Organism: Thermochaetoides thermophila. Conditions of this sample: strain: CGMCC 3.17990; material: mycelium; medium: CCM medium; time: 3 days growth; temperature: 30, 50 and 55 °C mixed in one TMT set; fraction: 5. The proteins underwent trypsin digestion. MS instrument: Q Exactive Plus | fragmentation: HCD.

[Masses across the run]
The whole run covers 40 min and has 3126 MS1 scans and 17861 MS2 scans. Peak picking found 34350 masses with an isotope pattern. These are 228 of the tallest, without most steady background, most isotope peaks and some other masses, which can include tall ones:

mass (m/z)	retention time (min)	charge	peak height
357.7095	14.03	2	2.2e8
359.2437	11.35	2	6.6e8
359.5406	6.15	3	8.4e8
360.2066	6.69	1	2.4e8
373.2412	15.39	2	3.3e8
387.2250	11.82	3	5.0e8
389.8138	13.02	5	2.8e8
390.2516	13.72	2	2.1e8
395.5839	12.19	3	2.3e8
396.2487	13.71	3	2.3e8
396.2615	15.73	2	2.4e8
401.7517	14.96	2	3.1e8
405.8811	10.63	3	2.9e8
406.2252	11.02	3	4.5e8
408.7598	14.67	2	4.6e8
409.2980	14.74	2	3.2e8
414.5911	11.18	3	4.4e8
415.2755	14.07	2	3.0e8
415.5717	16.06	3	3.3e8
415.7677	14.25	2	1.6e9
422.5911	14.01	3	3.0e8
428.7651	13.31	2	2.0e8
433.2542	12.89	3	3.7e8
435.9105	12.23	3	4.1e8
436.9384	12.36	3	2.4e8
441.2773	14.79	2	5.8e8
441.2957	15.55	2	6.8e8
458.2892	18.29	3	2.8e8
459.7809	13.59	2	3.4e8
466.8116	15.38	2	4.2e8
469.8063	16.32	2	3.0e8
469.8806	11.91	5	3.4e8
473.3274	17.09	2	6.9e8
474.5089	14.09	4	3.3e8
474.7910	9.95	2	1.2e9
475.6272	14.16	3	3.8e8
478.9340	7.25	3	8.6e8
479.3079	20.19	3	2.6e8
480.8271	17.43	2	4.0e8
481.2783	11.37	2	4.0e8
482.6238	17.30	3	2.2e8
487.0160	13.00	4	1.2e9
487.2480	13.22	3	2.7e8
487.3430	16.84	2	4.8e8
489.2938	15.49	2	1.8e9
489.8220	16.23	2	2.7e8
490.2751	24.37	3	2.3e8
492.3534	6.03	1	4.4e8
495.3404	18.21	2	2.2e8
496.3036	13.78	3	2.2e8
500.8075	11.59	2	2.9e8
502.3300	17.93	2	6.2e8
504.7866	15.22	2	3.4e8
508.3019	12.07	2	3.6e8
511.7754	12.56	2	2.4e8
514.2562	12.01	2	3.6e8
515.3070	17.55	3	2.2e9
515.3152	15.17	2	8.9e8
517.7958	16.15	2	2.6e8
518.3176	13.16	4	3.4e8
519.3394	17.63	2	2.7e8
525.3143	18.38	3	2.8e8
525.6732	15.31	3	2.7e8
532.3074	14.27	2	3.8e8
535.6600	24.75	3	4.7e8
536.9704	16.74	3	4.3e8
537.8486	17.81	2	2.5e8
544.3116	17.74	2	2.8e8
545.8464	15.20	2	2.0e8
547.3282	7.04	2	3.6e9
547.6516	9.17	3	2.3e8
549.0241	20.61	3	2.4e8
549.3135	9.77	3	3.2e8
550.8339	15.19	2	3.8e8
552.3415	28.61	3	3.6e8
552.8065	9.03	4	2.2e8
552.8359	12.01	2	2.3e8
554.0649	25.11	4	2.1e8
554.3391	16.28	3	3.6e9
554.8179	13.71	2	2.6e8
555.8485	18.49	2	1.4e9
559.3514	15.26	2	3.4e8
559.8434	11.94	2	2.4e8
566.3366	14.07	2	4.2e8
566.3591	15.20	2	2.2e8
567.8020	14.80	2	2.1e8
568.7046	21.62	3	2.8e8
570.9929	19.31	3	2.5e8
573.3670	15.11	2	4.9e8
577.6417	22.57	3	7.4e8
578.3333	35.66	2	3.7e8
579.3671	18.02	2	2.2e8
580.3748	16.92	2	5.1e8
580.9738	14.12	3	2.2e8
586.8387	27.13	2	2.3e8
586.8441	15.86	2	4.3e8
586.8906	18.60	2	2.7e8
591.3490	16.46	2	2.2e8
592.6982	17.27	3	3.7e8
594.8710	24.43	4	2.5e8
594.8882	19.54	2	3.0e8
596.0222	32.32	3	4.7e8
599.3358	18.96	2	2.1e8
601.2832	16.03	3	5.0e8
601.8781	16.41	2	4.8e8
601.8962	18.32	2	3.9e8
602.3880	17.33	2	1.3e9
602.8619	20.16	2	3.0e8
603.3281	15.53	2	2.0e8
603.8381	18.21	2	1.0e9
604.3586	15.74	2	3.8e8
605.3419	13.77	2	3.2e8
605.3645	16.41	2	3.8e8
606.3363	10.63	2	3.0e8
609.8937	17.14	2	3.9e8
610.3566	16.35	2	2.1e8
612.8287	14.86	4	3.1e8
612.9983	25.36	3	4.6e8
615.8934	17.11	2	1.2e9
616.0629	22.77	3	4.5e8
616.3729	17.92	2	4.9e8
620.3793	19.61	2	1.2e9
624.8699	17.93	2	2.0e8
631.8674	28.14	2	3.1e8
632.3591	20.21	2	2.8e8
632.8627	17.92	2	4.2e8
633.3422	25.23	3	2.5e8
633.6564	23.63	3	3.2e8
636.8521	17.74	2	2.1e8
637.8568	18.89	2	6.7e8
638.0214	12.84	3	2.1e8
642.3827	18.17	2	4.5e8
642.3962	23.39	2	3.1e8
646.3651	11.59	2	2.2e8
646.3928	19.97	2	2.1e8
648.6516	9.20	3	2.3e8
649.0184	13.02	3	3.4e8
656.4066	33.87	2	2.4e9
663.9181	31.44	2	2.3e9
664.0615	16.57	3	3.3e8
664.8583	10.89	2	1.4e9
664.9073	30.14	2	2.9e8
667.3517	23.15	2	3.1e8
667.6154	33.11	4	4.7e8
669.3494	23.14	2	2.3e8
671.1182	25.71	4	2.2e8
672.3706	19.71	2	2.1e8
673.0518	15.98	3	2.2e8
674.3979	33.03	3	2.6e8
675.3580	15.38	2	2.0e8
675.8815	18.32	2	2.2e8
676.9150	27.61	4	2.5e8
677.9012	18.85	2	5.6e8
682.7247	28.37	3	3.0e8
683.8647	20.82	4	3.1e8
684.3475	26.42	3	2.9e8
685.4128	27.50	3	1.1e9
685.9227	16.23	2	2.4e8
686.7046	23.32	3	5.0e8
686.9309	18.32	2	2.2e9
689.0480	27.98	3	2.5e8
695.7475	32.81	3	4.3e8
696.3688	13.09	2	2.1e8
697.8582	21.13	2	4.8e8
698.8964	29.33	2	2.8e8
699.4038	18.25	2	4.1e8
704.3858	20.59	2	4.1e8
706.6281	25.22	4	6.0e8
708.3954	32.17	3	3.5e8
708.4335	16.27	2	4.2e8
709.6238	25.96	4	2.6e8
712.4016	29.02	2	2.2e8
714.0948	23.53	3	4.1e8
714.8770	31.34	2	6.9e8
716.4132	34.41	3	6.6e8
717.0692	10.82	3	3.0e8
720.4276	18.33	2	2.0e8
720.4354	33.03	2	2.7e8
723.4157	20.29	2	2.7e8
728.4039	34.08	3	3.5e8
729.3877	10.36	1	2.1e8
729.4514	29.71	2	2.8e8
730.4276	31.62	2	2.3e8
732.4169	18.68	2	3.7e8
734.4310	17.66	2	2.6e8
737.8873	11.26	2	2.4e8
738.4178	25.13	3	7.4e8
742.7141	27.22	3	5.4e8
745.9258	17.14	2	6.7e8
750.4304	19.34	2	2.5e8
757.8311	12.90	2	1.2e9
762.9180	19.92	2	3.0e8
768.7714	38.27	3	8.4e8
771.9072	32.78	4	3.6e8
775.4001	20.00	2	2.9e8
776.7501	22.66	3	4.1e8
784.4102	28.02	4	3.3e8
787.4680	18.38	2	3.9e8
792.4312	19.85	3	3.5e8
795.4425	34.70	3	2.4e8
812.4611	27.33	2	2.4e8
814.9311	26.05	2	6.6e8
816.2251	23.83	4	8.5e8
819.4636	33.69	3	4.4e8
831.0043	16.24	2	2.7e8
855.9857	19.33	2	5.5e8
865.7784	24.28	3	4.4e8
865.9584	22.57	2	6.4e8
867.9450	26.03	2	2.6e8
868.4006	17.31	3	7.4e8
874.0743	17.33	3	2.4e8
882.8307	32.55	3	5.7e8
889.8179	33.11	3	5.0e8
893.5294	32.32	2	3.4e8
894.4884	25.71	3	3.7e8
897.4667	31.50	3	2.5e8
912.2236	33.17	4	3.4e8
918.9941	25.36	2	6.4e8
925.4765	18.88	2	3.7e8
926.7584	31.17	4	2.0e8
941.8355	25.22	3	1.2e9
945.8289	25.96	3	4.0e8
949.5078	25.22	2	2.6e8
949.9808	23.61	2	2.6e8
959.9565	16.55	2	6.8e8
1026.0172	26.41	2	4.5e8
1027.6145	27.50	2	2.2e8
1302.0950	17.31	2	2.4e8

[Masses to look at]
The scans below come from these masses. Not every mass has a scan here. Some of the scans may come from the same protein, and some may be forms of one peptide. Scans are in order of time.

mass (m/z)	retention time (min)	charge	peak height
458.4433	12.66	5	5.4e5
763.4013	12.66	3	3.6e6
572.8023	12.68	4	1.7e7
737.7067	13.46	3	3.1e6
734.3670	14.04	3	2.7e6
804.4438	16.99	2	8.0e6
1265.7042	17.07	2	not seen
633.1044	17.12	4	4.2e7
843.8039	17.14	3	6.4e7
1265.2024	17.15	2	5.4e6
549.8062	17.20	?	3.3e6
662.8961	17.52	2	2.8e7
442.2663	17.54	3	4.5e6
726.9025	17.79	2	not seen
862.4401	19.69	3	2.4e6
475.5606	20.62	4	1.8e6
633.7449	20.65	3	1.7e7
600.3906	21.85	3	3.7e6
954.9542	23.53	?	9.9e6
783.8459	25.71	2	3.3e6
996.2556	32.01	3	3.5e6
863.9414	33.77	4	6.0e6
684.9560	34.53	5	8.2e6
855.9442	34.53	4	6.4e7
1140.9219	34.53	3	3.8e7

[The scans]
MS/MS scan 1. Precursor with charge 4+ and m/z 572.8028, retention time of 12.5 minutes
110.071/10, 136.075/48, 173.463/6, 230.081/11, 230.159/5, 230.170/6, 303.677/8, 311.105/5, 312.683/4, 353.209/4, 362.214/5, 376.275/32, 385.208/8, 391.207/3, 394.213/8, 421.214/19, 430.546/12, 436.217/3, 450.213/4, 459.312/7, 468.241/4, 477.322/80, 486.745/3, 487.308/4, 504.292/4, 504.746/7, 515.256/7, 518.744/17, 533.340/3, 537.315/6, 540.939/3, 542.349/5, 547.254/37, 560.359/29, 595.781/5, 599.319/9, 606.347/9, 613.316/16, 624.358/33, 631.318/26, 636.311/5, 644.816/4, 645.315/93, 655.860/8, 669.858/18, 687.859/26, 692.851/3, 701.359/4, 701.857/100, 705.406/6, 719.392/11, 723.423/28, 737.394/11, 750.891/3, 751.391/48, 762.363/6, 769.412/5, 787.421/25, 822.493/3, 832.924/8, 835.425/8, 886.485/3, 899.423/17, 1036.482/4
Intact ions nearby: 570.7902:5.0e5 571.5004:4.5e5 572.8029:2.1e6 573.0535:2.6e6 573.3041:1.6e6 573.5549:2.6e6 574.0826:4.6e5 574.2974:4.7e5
Top hit: (tmt)-EAM(ox)GGAHHGPVLVYM(ox)TK(tmt)
Probability: 99%
Protein: lytic cellulose monooxygenase (C4-dehydrogenating) (CTHT_0022130, G0S408, Chaetomium thermophilum)
Assigned peaks:
m/z 701.857: b12(2+)
m/z 645.315: b11(2+)
m/z 477.322: y2
m/z 751.391: b13(2+)
m/z 136.075: Imm-Y
m/z 547.254: b9(2+)
m/z 624.358: y3
m/z 376.275: y1
m/z 560.359: y3-CH4SO
m/z 723.423: y4-CH4SO
m/z 787.421: y4
m/z 518.744: b8(2+)
m/z 899.423: b7
m/z 430.546: b11(3+)
m/z 110.071: Imm-H
m/z 606.347: y3-H2O
m/z 832.924: b14(2+)
m/z 385.208: y4-H2O(2+)
m/z 303.677: y3-H2O(2+)
m/z 394.213: y4(2+)
m/z 835.425: b7-CH4SO
m/z 459.312: y2-H2O
m/z 230.170: tag ion
m/z 762.363: b6
m/z 362.214: y4-CH4SO(2+)
m/z 595.781: b10(2+)
m/z 769.412: y4-H2O
m/z 311.105: YM(ox) internal
m/z 636.311: b11-H2O(2+)
m/z 230.159: y2-H2O(2+)
m/z 312.683: y3(2+)
m/z 468.241: b12(3+)
m/z 450.213: b7(2+)
m/z 1036.482: b8
m/z 822.493: y5-CH4SO
m/z 391.207: HGPV internal
m/z 692.851: b12-H2O(2+)
m/z 886.485: y5

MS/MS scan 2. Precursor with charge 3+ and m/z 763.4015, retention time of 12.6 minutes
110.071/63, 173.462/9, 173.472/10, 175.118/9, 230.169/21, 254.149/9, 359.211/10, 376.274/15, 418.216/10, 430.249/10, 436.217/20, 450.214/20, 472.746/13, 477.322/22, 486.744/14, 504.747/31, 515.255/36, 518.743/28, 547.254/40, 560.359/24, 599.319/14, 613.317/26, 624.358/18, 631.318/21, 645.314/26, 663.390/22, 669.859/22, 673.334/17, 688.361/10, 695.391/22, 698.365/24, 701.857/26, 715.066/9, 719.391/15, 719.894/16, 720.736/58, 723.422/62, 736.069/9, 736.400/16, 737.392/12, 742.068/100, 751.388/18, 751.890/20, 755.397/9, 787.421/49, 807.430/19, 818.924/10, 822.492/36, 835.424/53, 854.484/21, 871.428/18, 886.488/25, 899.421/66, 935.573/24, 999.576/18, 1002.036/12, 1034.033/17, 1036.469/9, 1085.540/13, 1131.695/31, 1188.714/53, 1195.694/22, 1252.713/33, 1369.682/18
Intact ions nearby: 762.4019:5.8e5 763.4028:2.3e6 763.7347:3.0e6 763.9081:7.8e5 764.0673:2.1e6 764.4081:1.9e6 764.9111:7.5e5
The same neutral mass as scan 1, in a different charge state and at about the same time. Recurring here: scan 1's b11(2+), b12(2+), b13(2+), y1, y2, y3, y4 and y5.
Top hit: (tmt)-EAM(ox)GGAHHGPVLVYM(ox)TK(tmt)
Probability: 99%
Protein: lytic cellulose monooxygenase (C4-dehydrogenating) (CTHT_0022130, G0S408, Chaetomium thermophilum)
Assigned peaks:
m/z 742.068: parent-CH4SO(3+)
m/z 899.421: b7
m/z 110.071: Imm-H
m/z 723.422: y4-CH4SO
m/z 1188.714: y9-CH4SO
m/z 835.424: b7-CH4SO
m/z 787.421: y4
m/z 547.254: b9(2+)
m/z 822.492: y5-CH4SO
m/z 1252.713: y9
m/z 1131.695: y8-CH4SO
m/z 518.743: b8(2+)
m/z 701.857: b12(2+)
m/z 645.314: b11(2+)
m/z 886.488: y5
m/z 560.359: y3-CH4SO
m/z 935.573: y6-CH4SO
m/z 698.365: b6-CH4SO
m/z 663.390: y10-CH4SO(2+)
m/z 1195.694: y8
m/z 695.391: y10(2+)
m/z 477.322: y2
m/z 230.169: tag ion
m/z 450.214: b7(2+)
m/z 751.890: b13(2+)+i
m/z 871.428: a7
m/z 751.388: b13(2+)
m/z 999.576: y6
m/z 624.358: y3
m/z 376.274: y1
m/z 359.211: b1
m/z 430.249: b2
m/z 254.149: GPV internal

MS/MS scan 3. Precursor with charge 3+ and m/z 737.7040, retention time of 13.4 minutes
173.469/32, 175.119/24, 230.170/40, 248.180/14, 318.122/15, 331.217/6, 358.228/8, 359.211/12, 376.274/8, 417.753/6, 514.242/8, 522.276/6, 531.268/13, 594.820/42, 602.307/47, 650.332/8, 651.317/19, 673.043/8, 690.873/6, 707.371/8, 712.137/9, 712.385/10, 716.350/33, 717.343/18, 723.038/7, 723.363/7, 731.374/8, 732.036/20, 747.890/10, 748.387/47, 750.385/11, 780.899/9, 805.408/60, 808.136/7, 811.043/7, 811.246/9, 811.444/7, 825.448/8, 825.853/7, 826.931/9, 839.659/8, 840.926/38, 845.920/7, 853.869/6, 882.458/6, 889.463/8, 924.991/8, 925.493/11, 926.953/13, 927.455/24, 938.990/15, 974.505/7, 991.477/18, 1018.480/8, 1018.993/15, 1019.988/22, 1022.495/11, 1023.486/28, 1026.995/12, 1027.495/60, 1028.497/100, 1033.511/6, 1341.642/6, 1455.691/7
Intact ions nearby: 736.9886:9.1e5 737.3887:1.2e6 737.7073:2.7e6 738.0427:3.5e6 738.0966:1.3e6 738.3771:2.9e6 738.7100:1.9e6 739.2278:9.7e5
Top hit: (tmt)-Q(deam)YEVTGDK(tmt)DNAPVC(cam)R
Probability: 99%
Protein: Putative curved DNA-binding protein (CTHT_0023380, G0S4S7, Chaetomium thermophilum)
Assigned peaks:
m/z 805.408: b10(2+)
m/z 602.307: y5
m/z 748.387: b9(2+)
m/z 594.820: y8(2+)
m/z 230.170: tag ion
m/z 840.926: b11(2+)
m/z 716.350: y6
m/z 1023.486: b7
m/z 175.119: y1
m/z 927.455: y14(2+)+i
m/z 732.036: parent-NH3(3+)
m/z 651.317: b3
m/z 1018.993: b14(2+)
m/z 938.990: b13(2+)
m/z 318.122: y2-NH3
m/z 531.268: y4
m/z 926.953: y14(2+)
m/z 359.211: b1
m/z 750.385: b4
m/z 780.899: y12(2+)
m/z 514.242: y4-NH3
m/z 731.374: y11(2+)
m/z 889.463: b12(2+)
m/z 690.873: b8(2+)
m/z 522.276: b2
m/z 331.217: a1

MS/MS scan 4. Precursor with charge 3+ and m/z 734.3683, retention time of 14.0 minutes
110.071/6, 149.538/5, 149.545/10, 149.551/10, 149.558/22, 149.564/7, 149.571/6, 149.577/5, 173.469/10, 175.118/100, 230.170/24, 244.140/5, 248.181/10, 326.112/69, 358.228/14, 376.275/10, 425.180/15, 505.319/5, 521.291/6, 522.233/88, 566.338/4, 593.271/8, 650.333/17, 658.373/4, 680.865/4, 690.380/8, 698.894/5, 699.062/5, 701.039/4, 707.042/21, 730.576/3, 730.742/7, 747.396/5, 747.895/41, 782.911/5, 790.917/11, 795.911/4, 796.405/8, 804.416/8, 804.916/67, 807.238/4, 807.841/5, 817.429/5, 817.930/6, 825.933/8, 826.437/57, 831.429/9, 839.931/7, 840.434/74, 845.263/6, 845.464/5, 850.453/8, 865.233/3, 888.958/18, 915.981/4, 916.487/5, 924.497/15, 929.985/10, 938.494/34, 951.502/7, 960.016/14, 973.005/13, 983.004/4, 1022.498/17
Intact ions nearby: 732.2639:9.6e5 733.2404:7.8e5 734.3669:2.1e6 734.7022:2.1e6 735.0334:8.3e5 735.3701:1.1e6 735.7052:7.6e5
Top hit: (tmt)-QYEVTGDK(tmt)DNAPVC(triox)R
Probability: 90%
Protein: Putative curved DNA-binding protein (CTHT_0023380, G0S4S7, Chaetomium thermophilum)
Assigned peaks:
m/z 175.118: y1
m/z 522.233: y4
m/z 840.434: b11(2+)
m/z 326.112: y2
m/z 804.916: b10(2+)
m/z 747.895: b9(2+)
m/z 938.494: b13(2+)
m/z 230.170: tag ion
m/z 888.958: b12(2+)
m/z 1022.498: b7
m/z 650.333: b3
m/z 425.180: y3
m/z 358.228: b1
m/z 929.985: b13-NH3(2+)
m/z 831.429: b11-H2O(2+)
m/z 593.271: y5
m/z 796.405: b10-NH3(2+)
m/z 690.380: b8(2+)
m/z 850.453: b5
m/z 521.291: b2
m/z 795.911: b10-H2O(2+)
m/z 658.373: K(tmt)DNA internal

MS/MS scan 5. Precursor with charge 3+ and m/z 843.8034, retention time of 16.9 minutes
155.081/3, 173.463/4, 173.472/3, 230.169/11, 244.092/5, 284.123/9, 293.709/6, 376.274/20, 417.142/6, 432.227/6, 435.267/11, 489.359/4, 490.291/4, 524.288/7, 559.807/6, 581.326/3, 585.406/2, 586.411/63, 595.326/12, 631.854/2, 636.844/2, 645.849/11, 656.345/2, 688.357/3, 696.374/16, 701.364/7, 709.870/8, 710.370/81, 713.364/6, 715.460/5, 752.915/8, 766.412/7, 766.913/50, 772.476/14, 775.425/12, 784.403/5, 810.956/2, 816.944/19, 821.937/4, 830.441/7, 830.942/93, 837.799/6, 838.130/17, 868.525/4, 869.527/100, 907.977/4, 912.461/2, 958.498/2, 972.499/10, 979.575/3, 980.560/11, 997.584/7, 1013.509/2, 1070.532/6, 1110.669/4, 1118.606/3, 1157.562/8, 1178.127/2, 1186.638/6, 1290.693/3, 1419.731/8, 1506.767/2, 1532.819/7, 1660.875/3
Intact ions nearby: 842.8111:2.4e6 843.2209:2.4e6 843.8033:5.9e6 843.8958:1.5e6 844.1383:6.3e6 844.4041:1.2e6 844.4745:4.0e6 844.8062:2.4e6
Top hit: (tmt)-SDEK(tmt)EAATEIQPGEPIK(tmt)
Probability: 99%
Protein: Putative curved DNA-binding protein (CTHT_0023380, G0S4S7, Chaetomium thermophilum)
Assigned peaks:
m/z 869.527: y6
m/z 830.942: b11(2+)
m/z 710.370: b9(2+)
m/z 586.411: y3
m/z 766.913: b10(2+)
m/z 376.274: y1
m/z 838.130: parent-NH3(3+)
m/z 772.476: y5
m/z 595.326: b7(2+)
m/z 230.169: tag ion
m/z 980.560: y7-NH3
m/z 435.267: y6(2+)
m/z 645.849: b8(2+)
m/z 972.499: b14(2+)
m/z 284.123: PGE internal
m/z 1419.731: b9
m/z 997.584: y7
m/z 524.288: b5(2+)
m/z 701.364: b9-H2O(2+)
m/z 1532.819: b10
m/z 559.807: b6(2+)
m/z 432.227: b2
m/z 837.799: parent-H2O(3+)
m/z 293.709: y3(2+)
m/z 715.460: y4
m/z 907.977: b13(2+)
m/z 1110.669: y8
m/z 489.359: y2
m/z 490.291: y7-H2O(2+)
m/z 821.937: b11-H2O(2+)
m/z 979.575: y7-H2O
m/z 1660.875: b11
m/z 1290.693: b8
m/z 1118.606: b6
m/z 155.081: PG internal
m/z 636.844: b8-H2O(2+)

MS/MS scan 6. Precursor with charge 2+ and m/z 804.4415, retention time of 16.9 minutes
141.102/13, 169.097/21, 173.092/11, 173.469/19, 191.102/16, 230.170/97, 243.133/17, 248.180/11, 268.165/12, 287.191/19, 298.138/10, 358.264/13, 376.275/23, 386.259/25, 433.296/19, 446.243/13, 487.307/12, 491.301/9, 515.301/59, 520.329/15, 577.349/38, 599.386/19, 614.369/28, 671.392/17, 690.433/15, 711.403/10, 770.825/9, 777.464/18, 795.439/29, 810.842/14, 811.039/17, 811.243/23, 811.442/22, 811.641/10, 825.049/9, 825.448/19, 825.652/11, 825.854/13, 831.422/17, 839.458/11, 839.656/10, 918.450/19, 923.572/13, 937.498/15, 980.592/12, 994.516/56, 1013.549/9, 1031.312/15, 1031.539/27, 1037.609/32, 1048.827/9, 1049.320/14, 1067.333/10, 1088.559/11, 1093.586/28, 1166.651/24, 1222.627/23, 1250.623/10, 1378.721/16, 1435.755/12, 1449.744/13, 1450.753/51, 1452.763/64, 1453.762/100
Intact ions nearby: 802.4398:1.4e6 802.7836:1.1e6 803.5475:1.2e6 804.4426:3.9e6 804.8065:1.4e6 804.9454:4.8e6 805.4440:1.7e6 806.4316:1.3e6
Top hit: (tmt)-GVEVGC(cam)SLGSGK(tmt)
Probability: 99%
Protein: Putative curved DNA-binding protein (CTHT_0023380, G0S4S7, Chaetomium thermophilum)
Assigned peaks:
m/z 230.170: tag ion
m/z 515.301: b3
m/z 994.516: y8
m/z 577.349: y4
m/z 795.439: parent-H2O(2+)
m/z 614.369: b4
m/z 1093.586: y9
m/z 1031.539: b8
m/z 386.259: b2
m/z 376.275: y1
m/z 1222.627: y10
m/z 918.450: b7
m/z 287.191: b1
m/z 433.296: y2
m/z 777.464: y6
m/z 671.392: b5
m/z 831.422: b6
m/z 937.498: y7
m/z 520.329: y3
m/z 690.433: y5
m/z 358.264: a2
m/z 487.307: a3
m/z 1088.559: b9

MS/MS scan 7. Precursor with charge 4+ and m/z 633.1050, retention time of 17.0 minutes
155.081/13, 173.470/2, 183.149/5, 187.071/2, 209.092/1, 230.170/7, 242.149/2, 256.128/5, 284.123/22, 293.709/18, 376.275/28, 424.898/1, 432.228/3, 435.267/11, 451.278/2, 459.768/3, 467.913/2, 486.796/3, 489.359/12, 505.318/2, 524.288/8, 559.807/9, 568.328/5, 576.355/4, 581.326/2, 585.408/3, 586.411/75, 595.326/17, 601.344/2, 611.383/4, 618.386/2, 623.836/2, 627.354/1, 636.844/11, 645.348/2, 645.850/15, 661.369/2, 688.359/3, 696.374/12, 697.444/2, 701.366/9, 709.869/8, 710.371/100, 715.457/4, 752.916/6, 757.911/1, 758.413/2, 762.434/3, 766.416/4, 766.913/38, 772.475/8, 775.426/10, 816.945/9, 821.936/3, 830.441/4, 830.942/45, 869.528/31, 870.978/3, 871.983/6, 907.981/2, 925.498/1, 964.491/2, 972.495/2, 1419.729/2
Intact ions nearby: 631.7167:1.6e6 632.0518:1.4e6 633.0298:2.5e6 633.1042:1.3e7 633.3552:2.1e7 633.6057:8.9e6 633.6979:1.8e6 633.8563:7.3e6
The same neutral mass as scan 5, at another charge and at about the same time. Shared peaks include that scan's y1, y2, y3, y3(2+), y4, y5, y6 and y6(2+).
Top hit: (tmt)-SDEK(tmt)EAATEIQPGEPIK(tmt)
Probability: 99%
Protein: Putative curved DNA-binding protein (CTHT_0023380, G0S4S7, Chaetomium thermophilum)
Assigned peaks:
m/z 710.371: b9(2+)
m/z 586.411: y3
m/z 830.942: b11(2+)
m/z 766.913: b10(2+)
m/z 869.528: y6
m/z 376.275: y1
m/z 284.123: PGE internal
m/z 293.709: y3(2+)
m/z 595.326: b7(2+)
m/z 645.850: b8(2+)
m/z 155.081: PG internal
m/z 489.359: y2
m/z 636.844: b8-H2O(2+)
m/z 435.267: y6(2+)
m/z 559.807: b6(2+)
m/z 701.366: b9-H2O(2+)
m/z 772.475: y5
m/z 524.288: b5(2+)
m/z 230.170: tag ion
m/z 715.457: y4
m/z 459.768: b4(2+)
m/z 432.228: b2
m/z 821.936: b11-H2O(2+)
m/z 187.071: GE internal
m/z 972.495: b14(2+)
m/z 758.413: b10-H2O(2+)+i
m/z 907.981: b13(2+)
m/z 242.149: IQ internal
m/z 697.444: y4-H2O
m/z 1419.729: b9
m/z 757.911: b10-H2O(2+)

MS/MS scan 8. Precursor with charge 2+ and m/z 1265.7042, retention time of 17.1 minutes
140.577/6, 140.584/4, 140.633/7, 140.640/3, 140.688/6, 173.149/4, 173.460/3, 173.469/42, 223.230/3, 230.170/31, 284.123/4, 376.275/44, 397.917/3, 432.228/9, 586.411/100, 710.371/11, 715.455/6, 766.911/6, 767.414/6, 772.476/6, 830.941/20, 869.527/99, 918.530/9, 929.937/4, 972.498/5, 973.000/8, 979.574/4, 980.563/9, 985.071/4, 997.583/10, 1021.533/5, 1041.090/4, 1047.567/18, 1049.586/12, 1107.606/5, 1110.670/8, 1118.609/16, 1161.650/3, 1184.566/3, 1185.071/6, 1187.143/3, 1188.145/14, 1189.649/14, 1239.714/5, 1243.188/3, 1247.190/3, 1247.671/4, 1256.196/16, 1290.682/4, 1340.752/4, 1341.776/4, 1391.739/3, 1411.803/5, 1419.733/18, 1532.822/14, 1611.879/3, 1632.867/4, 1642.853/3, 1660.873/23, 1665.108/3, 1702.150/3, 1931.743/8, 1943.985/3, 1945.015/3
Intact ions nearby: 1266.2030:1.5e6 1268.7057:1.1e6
Top hit: (tmt)-SDEK(tmt)EAATEIQPGEPIK(tmt) with an M+1 precursor
Probability: 99%
Protein: Putative curved DNA-binding protein (CTHT_0023380, G0S4S7, Chaetomium thermophilum)
Assigned peaks:
m/z 586.411: y3
m/z 869.527: y6
m/z 376.275: y1
m/z 230.170: tag ion
m/z 1660.873: b11
m/z 830.941: b11(2+)
m/z 1419.733: b9
m/z 1047.567: b5
m/z 1256.196: parent-H2O(2+)
m/z 1118.609: b6
m/z 1189.649: b7
m/z 1532.822: b10
m/z 1049.586: y15(2+)
m/z 710.371: b9(2+)
m/z 997.583: y7
m/z 980.563: y7-NH3
m/z 432.228: b2
m/z 918.530: b4
m/z 973.000: b14(2+)+i
m/z 1110.670: y8
m/z 767.414: b10(2+)+i
m/z 766.911: b10(2+)
m/z 715.455: y4
m/z 772.476: y5
m/z 972.498: b14(2+)
m/z 1411.803: y11
m/z 1239.714: y9
m/z 1290.682: b8
m/z 979.574: y7-H2O
m/z 1340.752: y10
m/z 284.123: PGE internal
m/z 985.071: y14(2+)
m/z 1041.090: y15-NH3(2+)
m/z 1642.853: b11-H2O
m/z 1943.985: b14
m/z 1391.739: a9
m/z 1161.650: a7
m/z 1611.879: y13

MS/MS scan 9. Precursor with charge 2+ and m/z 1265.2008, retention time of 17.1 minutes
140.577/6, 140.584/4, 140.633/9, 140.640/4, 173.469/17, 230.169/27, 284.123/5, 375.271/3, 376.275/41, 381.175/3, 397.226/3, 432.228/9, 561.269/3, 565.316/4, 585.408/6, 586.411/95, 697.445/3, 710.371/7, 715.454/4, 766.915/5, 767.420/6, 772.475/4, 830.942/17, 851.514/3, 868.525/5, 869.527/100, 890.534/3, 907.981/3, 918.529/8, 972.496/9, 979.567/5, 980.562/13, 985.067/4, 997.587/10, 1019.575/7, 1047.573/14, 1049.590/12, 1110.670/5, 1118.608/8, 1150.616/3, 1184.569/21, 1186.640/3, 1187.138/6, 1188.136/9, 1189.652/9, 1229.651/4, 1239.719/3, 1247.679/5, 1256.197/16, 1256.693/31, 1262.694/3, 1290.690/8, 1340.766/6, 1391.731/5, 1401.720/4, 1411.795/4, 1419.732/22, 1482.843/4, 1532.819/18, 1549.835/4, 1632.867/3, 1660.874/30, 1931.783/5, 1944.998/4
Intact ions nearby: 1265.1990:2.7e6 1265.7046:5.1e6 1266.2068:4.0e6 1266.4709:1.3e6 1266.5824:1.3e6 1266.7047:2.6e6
Same neutral mass as scan 5, at another charge and at about the same time. Shared peaks include that scan's b14(2+), y1, y3, y4, y5, y6, y7 and y8.
Top hit: (tmt)-SDEK(tmt)EAATEIQPGEPIK(tmt)
Probability: 99%
Protein: Putative curved DNA-binding protein (CTHT_0023380, G0S4S7, Chaetomium thermophilum)
Assigned peaks:
m/z 869.527: y6
m/z 586.411: y3
m/z 376.275: y1
m/z 1256.693: parent-NH3(2+)
m/z 1660.874: b11
m/z 230.169: tag ion
m/z 1419.732: b9
m/z 1532.819: b10
m/z 830.942: b11(2+)
m/z 1256.197: parent-H2O(2+)
m/z 1047.573: b5
m/z 980.562: y7-NH3
m/z 1049.590: y15(2+)
m/z 997.587: y7
m/z 1189.652: b7
m/z 432.228: b2
m/z 972.496: b14(2+)
m/z 1118.608: b6
m/z 918.529: b4
m/z 1290.690: b8
m/z 710.371: b9(2+)
m/z 1019.575: a5
m/z 767.420: b10(2+)+i
m/z 1340.766: y10
m/z 766.915: b10(2+)
m/z 1391.731: a9
m/z 284.123: PGE internal
m/z 979.567: y7-H2O
m/z 1110.670: y8
m/z 1411.795: y11
m/z 715.454: y4
m/z 772.475: y5
m/z 1401.720: b9-H2O
m/z 985.067: y14(2+)
m/z 1482.843: y12
m/z 907.981: b13(2+)
m/z 890.534: a4
m/z 561.269: b3
m/z 1239.719: y9
m/z 851.514: y6-H2O
m/z 381.175: PGEP internal
m/z 697.445: y4-H2O
m/z 1262.694: a8

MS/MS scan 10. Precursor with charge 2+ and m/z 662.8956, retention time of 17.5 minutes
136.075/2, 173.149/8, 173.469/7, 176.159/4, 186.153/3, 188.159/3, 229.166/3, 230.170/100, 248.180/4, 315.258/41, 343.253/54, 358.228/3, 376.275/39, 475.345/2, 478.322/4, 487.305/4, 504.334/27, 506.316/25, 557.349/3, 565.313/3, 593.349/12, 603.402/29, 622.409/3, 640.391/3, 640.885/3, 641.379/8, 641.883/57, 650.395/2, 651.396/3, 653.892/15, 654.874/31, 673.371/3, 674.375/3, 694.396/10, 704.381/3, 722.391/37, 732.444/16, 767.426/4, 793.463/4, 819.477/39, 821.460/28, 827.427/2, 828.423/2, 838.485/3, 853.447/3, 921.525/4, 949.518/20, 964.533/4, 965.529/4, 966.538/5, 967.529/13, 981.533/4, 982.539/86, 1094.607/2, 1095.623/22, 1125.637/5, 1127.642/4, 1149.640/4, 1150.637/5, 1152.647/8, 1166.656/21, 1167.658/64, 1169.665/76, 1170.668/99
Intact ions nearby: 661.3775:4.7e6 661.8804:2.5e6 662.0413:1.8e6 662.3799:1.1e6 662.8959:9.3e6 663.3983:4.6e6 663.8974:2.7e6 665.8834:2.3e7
Top hit: (tmt)-IYSEVQK(tmt)
Probability: 99%
Protein: Putative curved DNA-binding protein (CTHT_0023380, G0S4S7, Chaetomium thermophilum)
Assigned peaks:
m/z 230.170: tag ion
m/z 982.539: y6
m/z 343.253: b1
m/z 315.258: a1
m/z 819.477: y5
m/z 376.275: y1
m/z 722.391: b4
m/z 603.402: y3
m/z 821.460: b5
m/z 504.334: y2
m/z 506.316: b2
m/z 949.518: b6
m/z 732.444: y4
m/z 653.892: parent-H2O(2+)
m/z 593.349: b3
m/z 694.396: a4
m/z 478.322: a2
m/z 793.463: a5
m/z 921.525: a6
m/z 487.305: y2-NH3
m/z 964.533: y6-H2O
m/z 704.381: b4-H2O
m/z 136.075: Imm-Y

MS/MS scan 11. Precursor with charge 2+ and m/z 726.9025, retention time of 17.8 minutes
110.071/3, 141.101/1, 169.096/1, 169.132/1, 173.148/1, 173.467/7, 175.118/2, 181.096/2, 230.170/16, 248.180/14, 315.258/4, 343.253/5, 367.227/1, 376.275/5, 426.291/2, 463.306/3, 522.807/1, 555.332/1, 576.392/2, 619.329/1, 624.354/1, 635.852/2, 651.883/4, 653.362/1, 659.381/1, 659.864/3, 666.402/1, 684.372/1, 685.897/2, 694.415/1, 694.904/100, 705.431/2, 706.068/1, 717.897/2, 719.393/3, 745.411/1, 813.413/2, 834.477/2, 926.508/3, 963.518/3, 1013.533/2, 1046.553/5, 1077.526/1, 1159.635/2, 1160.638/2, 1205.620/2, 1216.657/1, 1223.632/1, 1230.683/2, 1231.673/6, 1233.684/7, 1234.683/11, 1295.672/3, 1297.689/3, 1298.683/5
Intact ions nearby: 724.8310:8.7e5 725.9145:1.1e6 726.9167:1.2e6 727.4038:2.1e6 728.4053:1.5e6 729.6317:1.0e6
Top hit: (tmt)-LM(ox)EEELSK(tmt)
Probability: 90%
Protein: Putative curved DNA-binding protein (CTHT_0023380, G0S4S7, Chaetomium thermophilum)
Assigned peaks:
m/z 694.904: parent-CH4SO(2+)
m/z 230.170: tag ion
m/z 343.253: b1
m/z 376.275: y1
m/z 1046.553: y7-CH4SO
m/z 315.258: a1
m/z 463.306: y2
m/z 963.518: y6
m/z 576.392: y3
m/z 834.477: y5
m/z 813.413: b5-CH4SO
m/z 717.897: parent-H2O(2+)
m/z 705.431: y4
m/z 1013.533: b7-CH4SO
m/z 426.291: b2-CH4SO
m/z 555.332: b3-CH4SO
m/z 1077.526: b7
m/z 619.329: b3
m/z 684.372: b4-CH4SO

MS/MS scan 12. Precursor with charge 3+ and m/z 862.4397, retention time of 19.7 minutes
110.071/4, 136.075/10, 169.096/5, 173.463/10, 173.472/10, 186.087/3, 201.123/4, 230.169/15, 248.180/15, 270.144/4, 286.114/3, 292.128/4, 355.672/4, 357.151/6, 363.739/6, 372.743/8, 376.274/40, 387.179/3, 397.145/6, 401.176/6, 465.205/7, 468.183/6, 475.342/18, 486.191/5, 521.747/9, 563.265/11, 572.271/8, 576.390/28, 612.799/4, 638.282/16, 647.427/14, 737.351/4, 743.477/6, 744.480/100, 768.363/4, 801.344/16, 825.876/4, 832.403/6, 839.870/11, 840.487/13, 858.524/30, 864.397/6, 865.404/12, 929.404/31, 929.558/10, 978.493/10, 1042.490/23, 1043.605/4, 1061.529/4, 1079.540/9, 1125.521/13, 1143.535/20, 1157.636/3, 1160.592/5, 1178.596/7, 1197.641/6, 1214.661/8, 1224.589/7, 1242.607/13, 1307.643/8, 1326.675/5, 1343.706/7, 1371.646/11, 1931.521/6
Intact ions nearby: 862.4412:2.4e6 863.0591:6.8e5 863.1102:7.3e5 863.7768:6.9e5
Top hit: (tmt)-M(ox)TC(cam)YQLTVEGGGNANPATVK(tmt)
Probability: 99%
Protein: lytic cellulose monooxygenase (C4-dehydrogenating) (CTHT_0022130, G0S408, Chaetomium thermophilum)
Assigned peaks:
m/z 744.480: y5
m/z 376.274: y1
m/z 929.404: b5
m/z 858.524: y6
m/z 576.390: y3
m/z 1042.490: b6
m/z 1143.535: b7
m/z 475.342: y2
m/z 638.282: b3
m/z 801.344: b4
m/z 230.169: tag ion
m/z 647.427: y4
m/z 1125.521: b7-H2O
m/z 1242.607: b8
m/z 865.404: b5-CH4SO
m/z 1371.646: b9
m/z 978.493: b6-CH4SO
m/z 929.558: y7
m/z 136.075: Imm-Y
m/z 1079.540: b7-CH4SO
m/z 372.743: y5(2+)
m/z 1307.643: b9-CH4SO
m/z 1214.661: y11
m/z 1178.596: b8-CH4SO
m/z 1224.589: b8-H2O
m/z 1343.706: y12
m/z 363.739: y5-H2O(2+)
m/z 1197.641: y11-NH3
m/z 357.151: GNAN internal
m/z 1326.675: y12-NH3
m/z 169.096: PA internal
m/z 292.128: YQ internal
m/z 201.123: TV internal
m/z 1043.605: y8
m/z 737.351: b4-CH4SO
m/z 270.144: PAT internal
m/z 186.087: NA internal
m/z 1157.636: y10
m/z 286.114: GGGN internal

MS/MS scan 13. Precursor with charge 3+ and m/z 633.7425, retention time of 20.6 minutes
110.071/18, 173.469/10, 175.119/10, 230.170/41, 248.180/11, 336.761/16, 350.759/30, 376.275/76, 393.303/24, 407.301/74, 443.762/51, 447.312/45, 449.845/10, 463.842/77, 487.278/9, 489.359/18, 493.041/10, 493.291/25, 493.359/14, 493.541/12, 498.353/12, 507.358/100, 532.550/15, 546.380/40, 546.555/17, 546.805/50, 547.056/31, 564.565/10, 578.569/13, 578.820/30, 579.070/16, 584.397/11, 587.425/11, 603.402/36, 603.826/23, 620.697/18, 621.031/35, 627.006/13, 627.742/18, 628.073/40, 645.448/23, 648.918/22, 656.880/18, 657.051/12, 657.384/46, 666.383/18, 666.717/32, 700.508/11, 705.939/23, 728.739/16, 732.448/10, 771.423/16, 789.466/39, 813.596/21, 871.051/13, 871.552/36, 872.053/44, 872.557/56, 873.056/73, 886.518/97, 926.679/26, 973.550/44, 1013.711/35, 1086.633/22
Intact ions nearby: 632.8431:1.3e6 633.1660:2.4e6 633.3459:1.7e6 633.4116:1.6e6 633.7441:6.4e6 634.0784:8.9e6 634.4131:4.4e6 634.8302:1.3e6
Top hit: (tmt)-K(tmt)IILSPGENIK(tmt)
Probability: 99%
Protein: Putative curved DNA-binding protein (CTHT_0023380, G0S4S7, Chaetomium thermophilum)
Assigned peaks:
m/z 507.358: b5(2+)
m/z 886.518: y6
m/z 463.842: b4(2+)
m/z 376.275: y1
m/z 407.301: b3(2+)
m/z 443.762: y6(2+)
m/z 973.550: y7
m/z 230.170: tag ion
m/z 628.073: parent-NH3(3+)
m/z 789.466: y5
m/z 603.402: y3
m/z 1013.711: b5
m/z 350.759: b2(2+)
m/z 926.679: b4
m/z 705.939: b9(2+)
m/z 648.918: b8(2+)
m/z 1086.633: y8
m/z 813.596: b3
m/z 627.742: parent-H2O(3+)
m/z 489.359: y2
m/z 498.353: b5-H2O(2+)
m/z 587.425: b1
m/z 584.397: b7(2+)
m/z 700.508: b2
m/z 732.448: y4
m/z 487.278: y7(2+)

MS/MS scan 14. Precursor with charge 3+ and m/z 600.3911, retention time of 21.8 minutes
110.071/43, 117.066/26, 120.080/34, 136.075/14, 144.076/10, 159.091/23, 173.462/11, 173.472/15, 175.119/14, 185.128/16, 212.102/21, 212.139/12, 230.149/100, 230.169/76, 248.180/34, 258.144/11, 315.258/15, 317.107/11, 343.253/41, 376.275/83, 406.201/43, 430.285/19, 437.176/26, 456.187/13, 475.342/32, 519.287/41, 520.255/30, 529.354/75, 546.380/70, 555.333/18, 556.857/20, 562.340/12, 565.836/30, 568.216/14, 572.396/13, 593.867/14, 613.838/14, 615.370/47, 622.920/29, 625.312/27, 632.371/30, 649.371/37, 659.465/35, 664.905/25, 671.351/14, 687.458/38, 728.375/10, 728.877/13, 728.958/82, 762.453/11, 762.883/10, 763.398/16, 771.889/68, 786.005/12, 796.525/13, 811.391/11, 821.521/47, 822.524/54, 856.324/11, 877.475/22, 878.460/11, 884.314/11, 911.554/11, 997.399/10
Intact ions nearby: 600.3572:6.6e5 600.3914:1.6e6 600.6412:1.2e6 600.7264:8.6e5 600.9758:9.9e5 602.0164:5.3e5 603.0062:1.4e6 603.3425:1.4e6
Top hit: (tmt)-LPDVTK(tmt)PLTK(tmt)
Probability: 50%
Also possible: another sequence or form, probability 50%
Protein: 18S rRNA factor 2 (CTHT_0031100, G0S487, Chaetomium thermophilum), if the peptide is right
Assigned peaks:
m/z 376.275: y1
m/z 728.958: y9(2+)
m/z 230.169: tag ion
m/z 343.253: b1
m/z 687.458: y4
m/z 622.920: y7(2+)
m/z 556.857: b6(2+)
m/z 555.333: b3
m/z 315.258: a1
m/z 572.396: y3-H2O

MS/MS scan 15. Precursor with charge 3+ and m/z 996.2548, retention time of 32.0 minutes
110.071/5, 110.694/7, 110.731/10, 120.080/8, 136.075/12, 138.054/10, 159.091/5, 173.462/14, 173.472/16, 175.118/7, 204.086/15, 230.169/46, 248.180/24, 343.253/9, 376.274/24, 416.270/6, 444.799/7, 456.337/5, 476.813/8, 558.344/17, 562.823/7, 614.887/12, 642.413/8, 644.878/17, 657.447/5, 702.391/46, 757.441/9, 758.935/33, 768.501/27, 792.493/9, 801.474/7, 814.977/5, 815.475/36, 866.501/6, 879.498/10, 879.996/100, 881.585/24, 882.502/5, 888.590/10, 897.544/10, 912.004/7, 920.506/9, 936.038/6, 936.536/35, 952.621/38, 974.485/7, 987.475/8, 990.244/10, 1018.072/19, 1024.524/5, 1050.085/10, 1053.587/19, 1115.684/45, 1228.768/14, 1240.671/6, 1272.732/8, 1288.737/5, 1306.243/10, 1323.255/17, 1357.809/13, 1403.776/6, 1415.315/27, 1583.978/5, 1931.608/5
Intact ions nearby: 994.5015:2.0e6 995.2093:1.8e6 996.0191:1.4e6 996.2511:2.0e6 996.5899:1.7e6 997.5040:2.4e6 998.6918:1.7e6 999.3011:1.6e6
Top hit: unidentified

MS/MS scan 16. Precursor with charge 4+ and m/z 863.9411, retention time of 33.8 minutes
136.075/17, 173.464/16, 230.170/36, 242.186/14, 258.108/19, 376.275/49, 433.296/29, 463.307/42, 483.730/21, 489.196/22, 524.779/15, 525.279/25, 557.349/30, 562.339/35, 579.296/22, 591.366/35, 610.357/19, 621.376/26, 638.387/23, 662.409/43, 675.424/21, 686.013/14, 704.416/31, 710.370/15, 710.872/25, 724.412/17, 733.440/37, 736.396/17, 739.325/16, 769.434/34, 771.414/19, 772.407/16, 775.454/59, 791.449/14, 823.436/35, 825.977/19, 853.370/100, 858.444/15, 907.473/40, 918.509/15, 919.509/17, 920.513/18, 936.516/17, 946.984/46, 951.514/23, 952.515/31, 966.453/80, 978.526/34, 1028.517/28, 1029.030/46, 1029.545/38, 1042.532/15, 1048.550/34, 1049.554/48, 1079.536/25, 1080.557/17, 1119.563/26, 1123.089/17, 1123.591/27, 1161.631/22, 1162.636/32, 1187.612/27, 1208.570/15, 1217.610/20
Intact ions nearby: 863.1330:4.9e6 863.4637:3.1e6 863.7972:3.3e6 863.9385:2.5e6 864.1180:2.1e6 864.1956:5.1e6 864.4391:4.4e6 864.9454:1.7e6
Top hit: (tmt)-AYDC(cam)NIIESTTSW(diox)LFDK(tmt)NEIEGK(tmt)
Probability: 85%
Also possible: another sequence or form, probability 15%
Protein: Putative curved DNA-binding protein (CTHT_0023380, G0S4S7, Chaetomium thermophilum)
Assigned peaks:
m/z 853.370: b5
m/z 966.453: b6
m/z 376.275: y1
m/z 733.440: LFDK(tmt) internal
m/z 230.170: tag ion
m/z 562.339: y3
m/z 769.434: y9(2+)
m/z 978.526: y12(2+)
m/z 433.296: y2
m/z 1187.612: y16(2+)
m/z 1123.591: y15(2+)+i
m/z 1079.536: b7
m/z 638.387: y7(2+)
m/z 579.296: b3
m/z 675.424: y4
m/z 825.977: y10(2+)
m/z 136.075: Imm-Y
m/z 1123.089: y15(2+)
m/z 739.325: b4
m/z 1208.570: b8
m/z 918.509: y6

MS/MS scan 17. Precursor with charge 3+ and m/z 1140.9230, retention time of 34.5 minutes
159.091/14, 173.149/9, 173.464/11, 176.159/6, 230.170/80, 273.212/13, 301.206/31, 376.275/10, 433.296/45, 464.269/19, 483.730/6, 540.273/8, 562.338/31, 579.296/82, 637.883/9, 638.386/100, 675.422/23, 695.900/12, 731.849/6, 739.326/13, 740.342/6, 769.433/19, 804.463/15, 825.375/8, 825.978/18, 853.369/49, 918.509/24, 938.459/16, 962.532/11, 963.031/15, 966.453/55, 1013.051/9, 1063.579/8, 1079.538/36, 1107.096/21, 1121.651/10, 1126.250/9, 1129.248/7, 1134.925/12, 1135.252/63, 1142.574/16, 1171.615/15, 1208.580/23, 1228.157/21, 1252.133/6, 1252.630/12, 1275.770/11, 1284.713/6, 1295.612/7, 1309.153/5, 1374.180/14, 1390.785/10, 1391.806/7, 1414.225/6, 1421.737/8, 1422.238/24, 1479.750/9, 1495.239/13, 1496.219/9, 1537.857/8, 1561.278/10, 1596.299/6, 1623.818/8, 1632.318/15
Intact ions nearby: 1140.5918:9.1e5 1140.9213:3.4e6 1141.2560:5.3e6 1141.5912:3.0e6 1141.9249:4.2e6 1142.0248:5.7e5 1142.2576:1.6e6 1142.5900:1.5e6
Compared with scan 16, this peptide measures about 31.99 Da lighter. The peaks in common include that scan's y1, y2, y3, y4, y6, y7(2+), y9(2+) and y10(2+). Shifted by that mass, divided by the ion's charge: scan 16's y12(2+) to 962.532, y15(2+) to 1107.096, y16(2+) to 1171.615.
Top hit: (tmt)-AYDC(cam)NIIESTTSWLFDK(tmt)NEIEGK(tmt)
Probability: 99%
Protein: Putative curved DNA-binding protein (CTHT_0023380, G0S4S7, Chaetomium thermophilum)
Assigned peaks:
m/z 638.386: y7(2+)
m/z 579.296: b3
m/z 230.170: tag ion
m/z 1135.252: parent-NH3(3+)
m/z 966.453: b6
m/z 853.369: b5
m/z 433.296: y2
m/z 1079.538: b7
m/z 562.338: y3
m/z 301.206: b1
m/z 918.509: y6
m/z 1422.238: y20(2+)+i
m/z 675.422: y4
m/z 1208.580: b8
m/z 1107.096: y15(2+)
m/z 1228.157: y17(2+)
m/z 464.269: b2
m/z 769.433: y9(2+)
m/z 825.978: y10(2+)
m/z 938.459: a6
m/z 1171.615: y16(2+)
m/z 963.031: y12(2+)+i
m/z 804.463: y5
m/z 159.091: Imm-W
m/z 739.326: b4
m/z 273.212: a1
m/z 1252.630: b17(2+)+i
m/z 695.900: y8(2+)
m/z 1134.925: parent-H2O(3+)
m/z 1275.770: y7
m/z 962.532: y12(2+)
m/z 1390.785: y8
m/z 376.275: y1
m/z 1013.051: y13(2+)
m/z 1421.737: y20(2+)
m/z 1063.579: y14(2+)
m/z 1537.857: y9
m/z 825.375: a5
m/z 1295.612: b9
m/z 1252.133: b17(2+)
m/z 1309.153: b18(2+)

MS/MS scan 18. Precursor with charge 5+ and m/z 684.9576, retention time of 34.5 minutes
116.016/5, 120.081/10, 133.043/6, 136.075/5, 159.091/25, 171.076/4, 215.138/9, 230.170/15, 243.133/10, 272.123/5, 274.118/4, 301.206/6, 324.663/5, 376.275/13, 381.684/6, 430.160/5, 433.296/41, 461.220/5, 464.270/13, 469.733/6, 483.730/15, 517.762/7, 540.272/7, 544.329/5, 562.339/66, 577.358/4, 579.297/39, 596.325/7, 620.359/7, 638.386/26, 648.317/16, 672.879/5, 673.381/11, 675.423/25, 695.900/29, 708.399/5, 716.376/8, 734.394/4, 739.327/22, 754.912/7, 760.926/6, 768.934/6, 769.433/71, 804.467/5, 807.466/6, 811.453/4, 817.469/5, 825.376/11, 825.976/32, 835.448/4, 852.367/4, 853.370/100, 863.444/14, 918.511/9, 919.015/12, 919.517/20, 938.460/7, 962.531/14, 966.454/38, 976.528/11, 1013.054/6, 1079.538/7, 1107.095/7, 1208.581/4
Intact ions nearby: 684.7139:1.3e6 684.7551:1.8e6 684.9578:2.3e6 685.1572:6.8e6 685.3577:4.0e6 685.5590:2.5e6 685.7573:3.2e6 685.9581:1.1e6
Same neutral mass as scan 17, in a different charge state and at about the same time. Recurring here: that scan's y6, y7(2+), y8(2+), y9(2+), y10(2+), y12(2+), y13(2+) and y15(2+).
Top hit: (tmt)-AYDC(cam)NIIESTTSWLFDK(tmt)NEIEGK(tmt)
Probability: 99%
Protein: Putative curved DNA-binding protein (CTHT_0023380, G0S4S7, Chaetomium thermophilum)
Assigned peaks:
m/z 853.370: b5
m/z 769.433: y9(2+)
m/z 562.339: y3
m/z 433.296: y2
m/z 579.297: b3
m/z 966.454: b6
m/z 825.976: y10(2+)
m/z 695.900: y8(2+)
m/z 638.386: y7(2+)
m/z 159.091: Imm-W
m/z 675.423: y4
m/z 739.327: b4
m/z 919.517: y11(2+)+i
m/z 230.170: tag ion
m/z 962.531: y12(2+)
m/z 376.275: y1
m/z 464.270: b2
m/z 919.015: y11(2+)
m/z 825.376: a5
m/z 243.133: IE internal
m/z 120.081: Imm-F
m/z 918.511: y6
m/z 215.138: IE-CO internal
m/z 716.376: DK(tmt)NE internal
m/z 1079.538: b7
m/z 938.460: a6
m/z 1107.095: y15(2+)
m/z 620.359: FDK(tmt) internal
m/z 1013.054: y13(2+)
m/z 760.926: y9-NH3(2+)
m/z 301.206: b1
m/z 133.043: Imm-C(cam)
m/z 544.329: y3-H2O
m/z 804.467: y5
m/z 136.075: Imm-Y
m/z 817.469: y10-NH3(2+)
m/z 274.118: SW internal
m/z 1208.581: b8

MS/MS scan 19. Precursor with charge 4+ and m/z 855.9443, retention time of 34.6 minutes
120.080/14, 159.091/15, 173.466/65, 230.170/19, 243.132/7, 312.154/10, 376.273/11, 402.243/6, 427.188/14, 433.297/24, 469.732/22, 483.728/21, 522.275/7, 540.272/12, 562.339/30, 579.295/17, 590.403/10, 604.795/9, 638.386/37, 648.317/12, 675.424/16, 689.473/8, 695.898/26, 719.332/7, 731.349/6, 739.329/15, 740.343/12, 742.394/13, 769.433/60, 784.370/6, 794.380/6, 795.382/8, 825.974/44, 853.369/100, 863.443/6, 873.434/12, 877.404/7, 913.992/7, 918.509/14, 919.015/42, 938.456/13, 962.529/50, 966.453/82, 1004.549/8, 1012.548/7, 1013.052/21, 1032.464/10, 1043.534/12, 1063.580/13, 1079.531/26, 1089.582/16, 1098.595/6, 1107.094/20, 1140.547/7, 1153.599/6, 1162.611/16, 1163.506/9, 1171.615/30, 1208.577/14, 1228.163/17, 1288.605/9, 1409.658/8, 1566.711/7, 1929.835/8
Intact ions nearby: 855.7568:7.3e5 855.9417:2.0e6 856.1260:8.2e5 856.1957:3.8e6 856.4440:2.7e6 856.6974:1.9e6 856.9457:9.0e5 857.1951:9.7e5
Same neutral mass as scan 17, at another charge and at about the same time. Recurring here: that scan's y9(2+), y10(2+), y12(2+), y13(2+), y14(2+), y15(2+), y16(2+) and y17(2+).
Top hit: (tmt)-AYDC(cam)NIIESTTSWLFDK(tmt)NEIEGK(tmt)
Probability: 99%
Protein: Putative curved DNA-binding protein (CTHT_0023380, G0S4S7, Chaetomium thermophilum)
Assigned peaks:
m/z 853.369: b5
m/z 966.453: b6
m/z 769.433: y9(2+)
m/z 962.529: y12(2+)
m/z 825.974: y10(2+)
m/z 919.015: y11(2+)
m/z 638.386: y7(2+)
m/z 562.339: y3
m/z 1171.615: y16(2+)
m/z 1079.531: b7
m/z 695.898: y8(2+)
m/z 433.297: y2
m/z 1013.052: y13(2+)
m/z 1107.094: y15(2+)
m/z 230.170: tag ion
m/z 579.295: b3
m/z 1228.163: y17(2+)
m/z 675.424: y4
m/z 1162.611: y16-H2O(2+)
m/z 739.329: b4
m/z 159.091: Imm-W
m/z 1208.577: b8
m/z 918.509: y6
m/z 120.080: Imm-F
m/z 1063.580: y14(2+)
m/z 938.456: a6
m/z 376.273: y1
m/z 1004.549: y13-NH3(2+)
m/z 243.132: IE internal
Looks chimeric with: (tmt)-TPAENMIGLFVMNAQSDDQVR (3+), giving y3 402.243, y6 719.332, b5 742.394, b6 873.434, y9 1032.464, b8 1043.534, y10 1163.506

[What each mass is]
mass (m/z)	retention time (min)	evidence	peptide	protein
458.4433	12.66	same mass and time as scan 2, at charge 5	(tmt)-EAM(ox)GGAHHGPVLVYM(ox)TK(tmt)	lytic cellulose monooxygenase (C4-dehydrogenating) (G0S408)
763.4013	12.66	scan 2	(tmt)-EAM(ox)GGAHHGPVLVYM(ox)TK(tmt)	lytic cellulose monooxygenase (C4-dehydrogenating) (G0S408)
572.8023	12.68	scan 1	(tmt)-EAM(ox)GGAHHGPVLVYM(ox)TK(tmt)	lytic cellulose monooxygenase (C4-dehydrogenating) (G0S408)
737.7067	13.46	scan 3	(tmt)-Q(deam)YEVTGDK(tmt)DNAPVC(cam)R	Putative curved DNA-binding protein (G0S4S7)
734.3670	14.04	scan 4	(tmt)-QYEVTGDK(tmt)DNAPVC(triox)R	Putative curved DNA-binding protein (G0S4S7)
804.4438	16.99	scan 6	(tmt)-GVEVGC(cam)SLGSGK(tmt)	Putative curved DNA-binding protein (G0S4S7)
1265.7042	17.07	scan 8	(tmt)-SDEK(tmt)EAATEIQPGEPIK(tmt) with an M+1 precursor	Putative curved DNA-binding protein (G0S4S7)
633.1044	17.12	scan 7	(tmt)-SDEK(tmt)EAATEIQPGEPIK(tmt)	Putative curved DNA-binding protein (G0S4S7)
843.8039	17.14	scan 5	(tmt)-SDEK(tmt)EAATEIQPGEPIK(tmt)	Putative curved DNA-binding protein (G0S4S7)
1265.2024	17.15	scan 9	(tmt)-SDEK(tmt)EAATEIQPGEPIK(tmt)	Putative curved DNA-binding protein (G0S4S7)
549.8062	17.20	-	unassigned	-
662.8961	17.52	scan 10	(tmt)-IYSEVQK(tmt)	Putative curved DNA-binding protein (G0S4S7)
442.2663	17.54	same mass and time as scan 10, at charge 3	(tmt)-IYSEVQK(tmt)	Putative curved DNA-binding protein (G0S4S7)
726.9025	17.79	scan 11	(tmt)-LM(ox)EEELSK(tmt)	Putative curved DNA-binding protein (G0S4S7)
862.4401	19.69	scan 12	(tmt)-M(ox)TC(cam)YQLTVEGGGNANPATVK(tmt)	lytic cellulose monooxygenase (C4-dehydrogenating) (G0S408)
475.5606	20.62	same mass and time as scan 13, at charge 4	(tmt)-K(tmt)IILSPGENIK(tmt)	Putative curved DNA-binding protein (G0S4S7)
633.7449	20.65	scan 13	(tmt)-K(tmt)IILSPGENIK(tmt)	Putative curved DNA-binding protein (G0S4S7)
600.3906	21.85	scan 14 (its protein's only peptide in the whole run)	(tmt)-LPDVTK(tmt)PLTK(tmt) (only a guess)	18S rRNA factor 2 (G0S487), if the peptide is right (rests on one peptide)
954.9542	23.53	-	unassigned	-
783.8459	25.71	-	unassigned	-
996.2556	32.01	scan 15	unassigned	-
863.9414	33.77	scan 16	(tmt)-AYDC(cam)NIIESTTSW(diox)LFDK(tmt)NEIEGK(tmt)	Putative curved DNA-binding protein (G0S4S7)
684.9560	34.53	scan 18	(tmt)-AYDC(cam)NIIESTTSWLFDK(tmt)NEIEGK(tmt)	Putative curved DNA-binding protein (G0S4S7)
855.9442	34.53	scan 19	(tmt)-AYDC(cam)NIIESTTSWLFDK(tmt)NEIEGK(tmt)	Putative curved DNA-binding protein (G0S4S7)
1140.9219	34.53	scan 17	(tmt)-AYDC(cam)NIIESTTSWLFDK(tmt)NEIEGK(tmt)	Putative curved DNA-binding protein (G0S4S7)

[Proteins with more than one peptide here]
- Scans 1, 2 and 12: 2 peptides of lytic cellulose monooxygenase (C4-dehydrogenating) (CTHT_0022130, G0S408, Chaetomium thermophilum). These scans cover residues 92-108 and 190-209 of its 322 residues.
- Scans 3, 4, 5, 6, 7, 8, 9, 10, 11, 13, 16, 17, 18 and 19: 7 peptides of Putative curved DNA-binding protein (CTHT_0023380, G0S4S7, Chaetomium thermophilum). These scans cover residues 55-62, 93-109, 198-220, 222-232, 244-255, 283-289 and 322-336 of its 415 residues.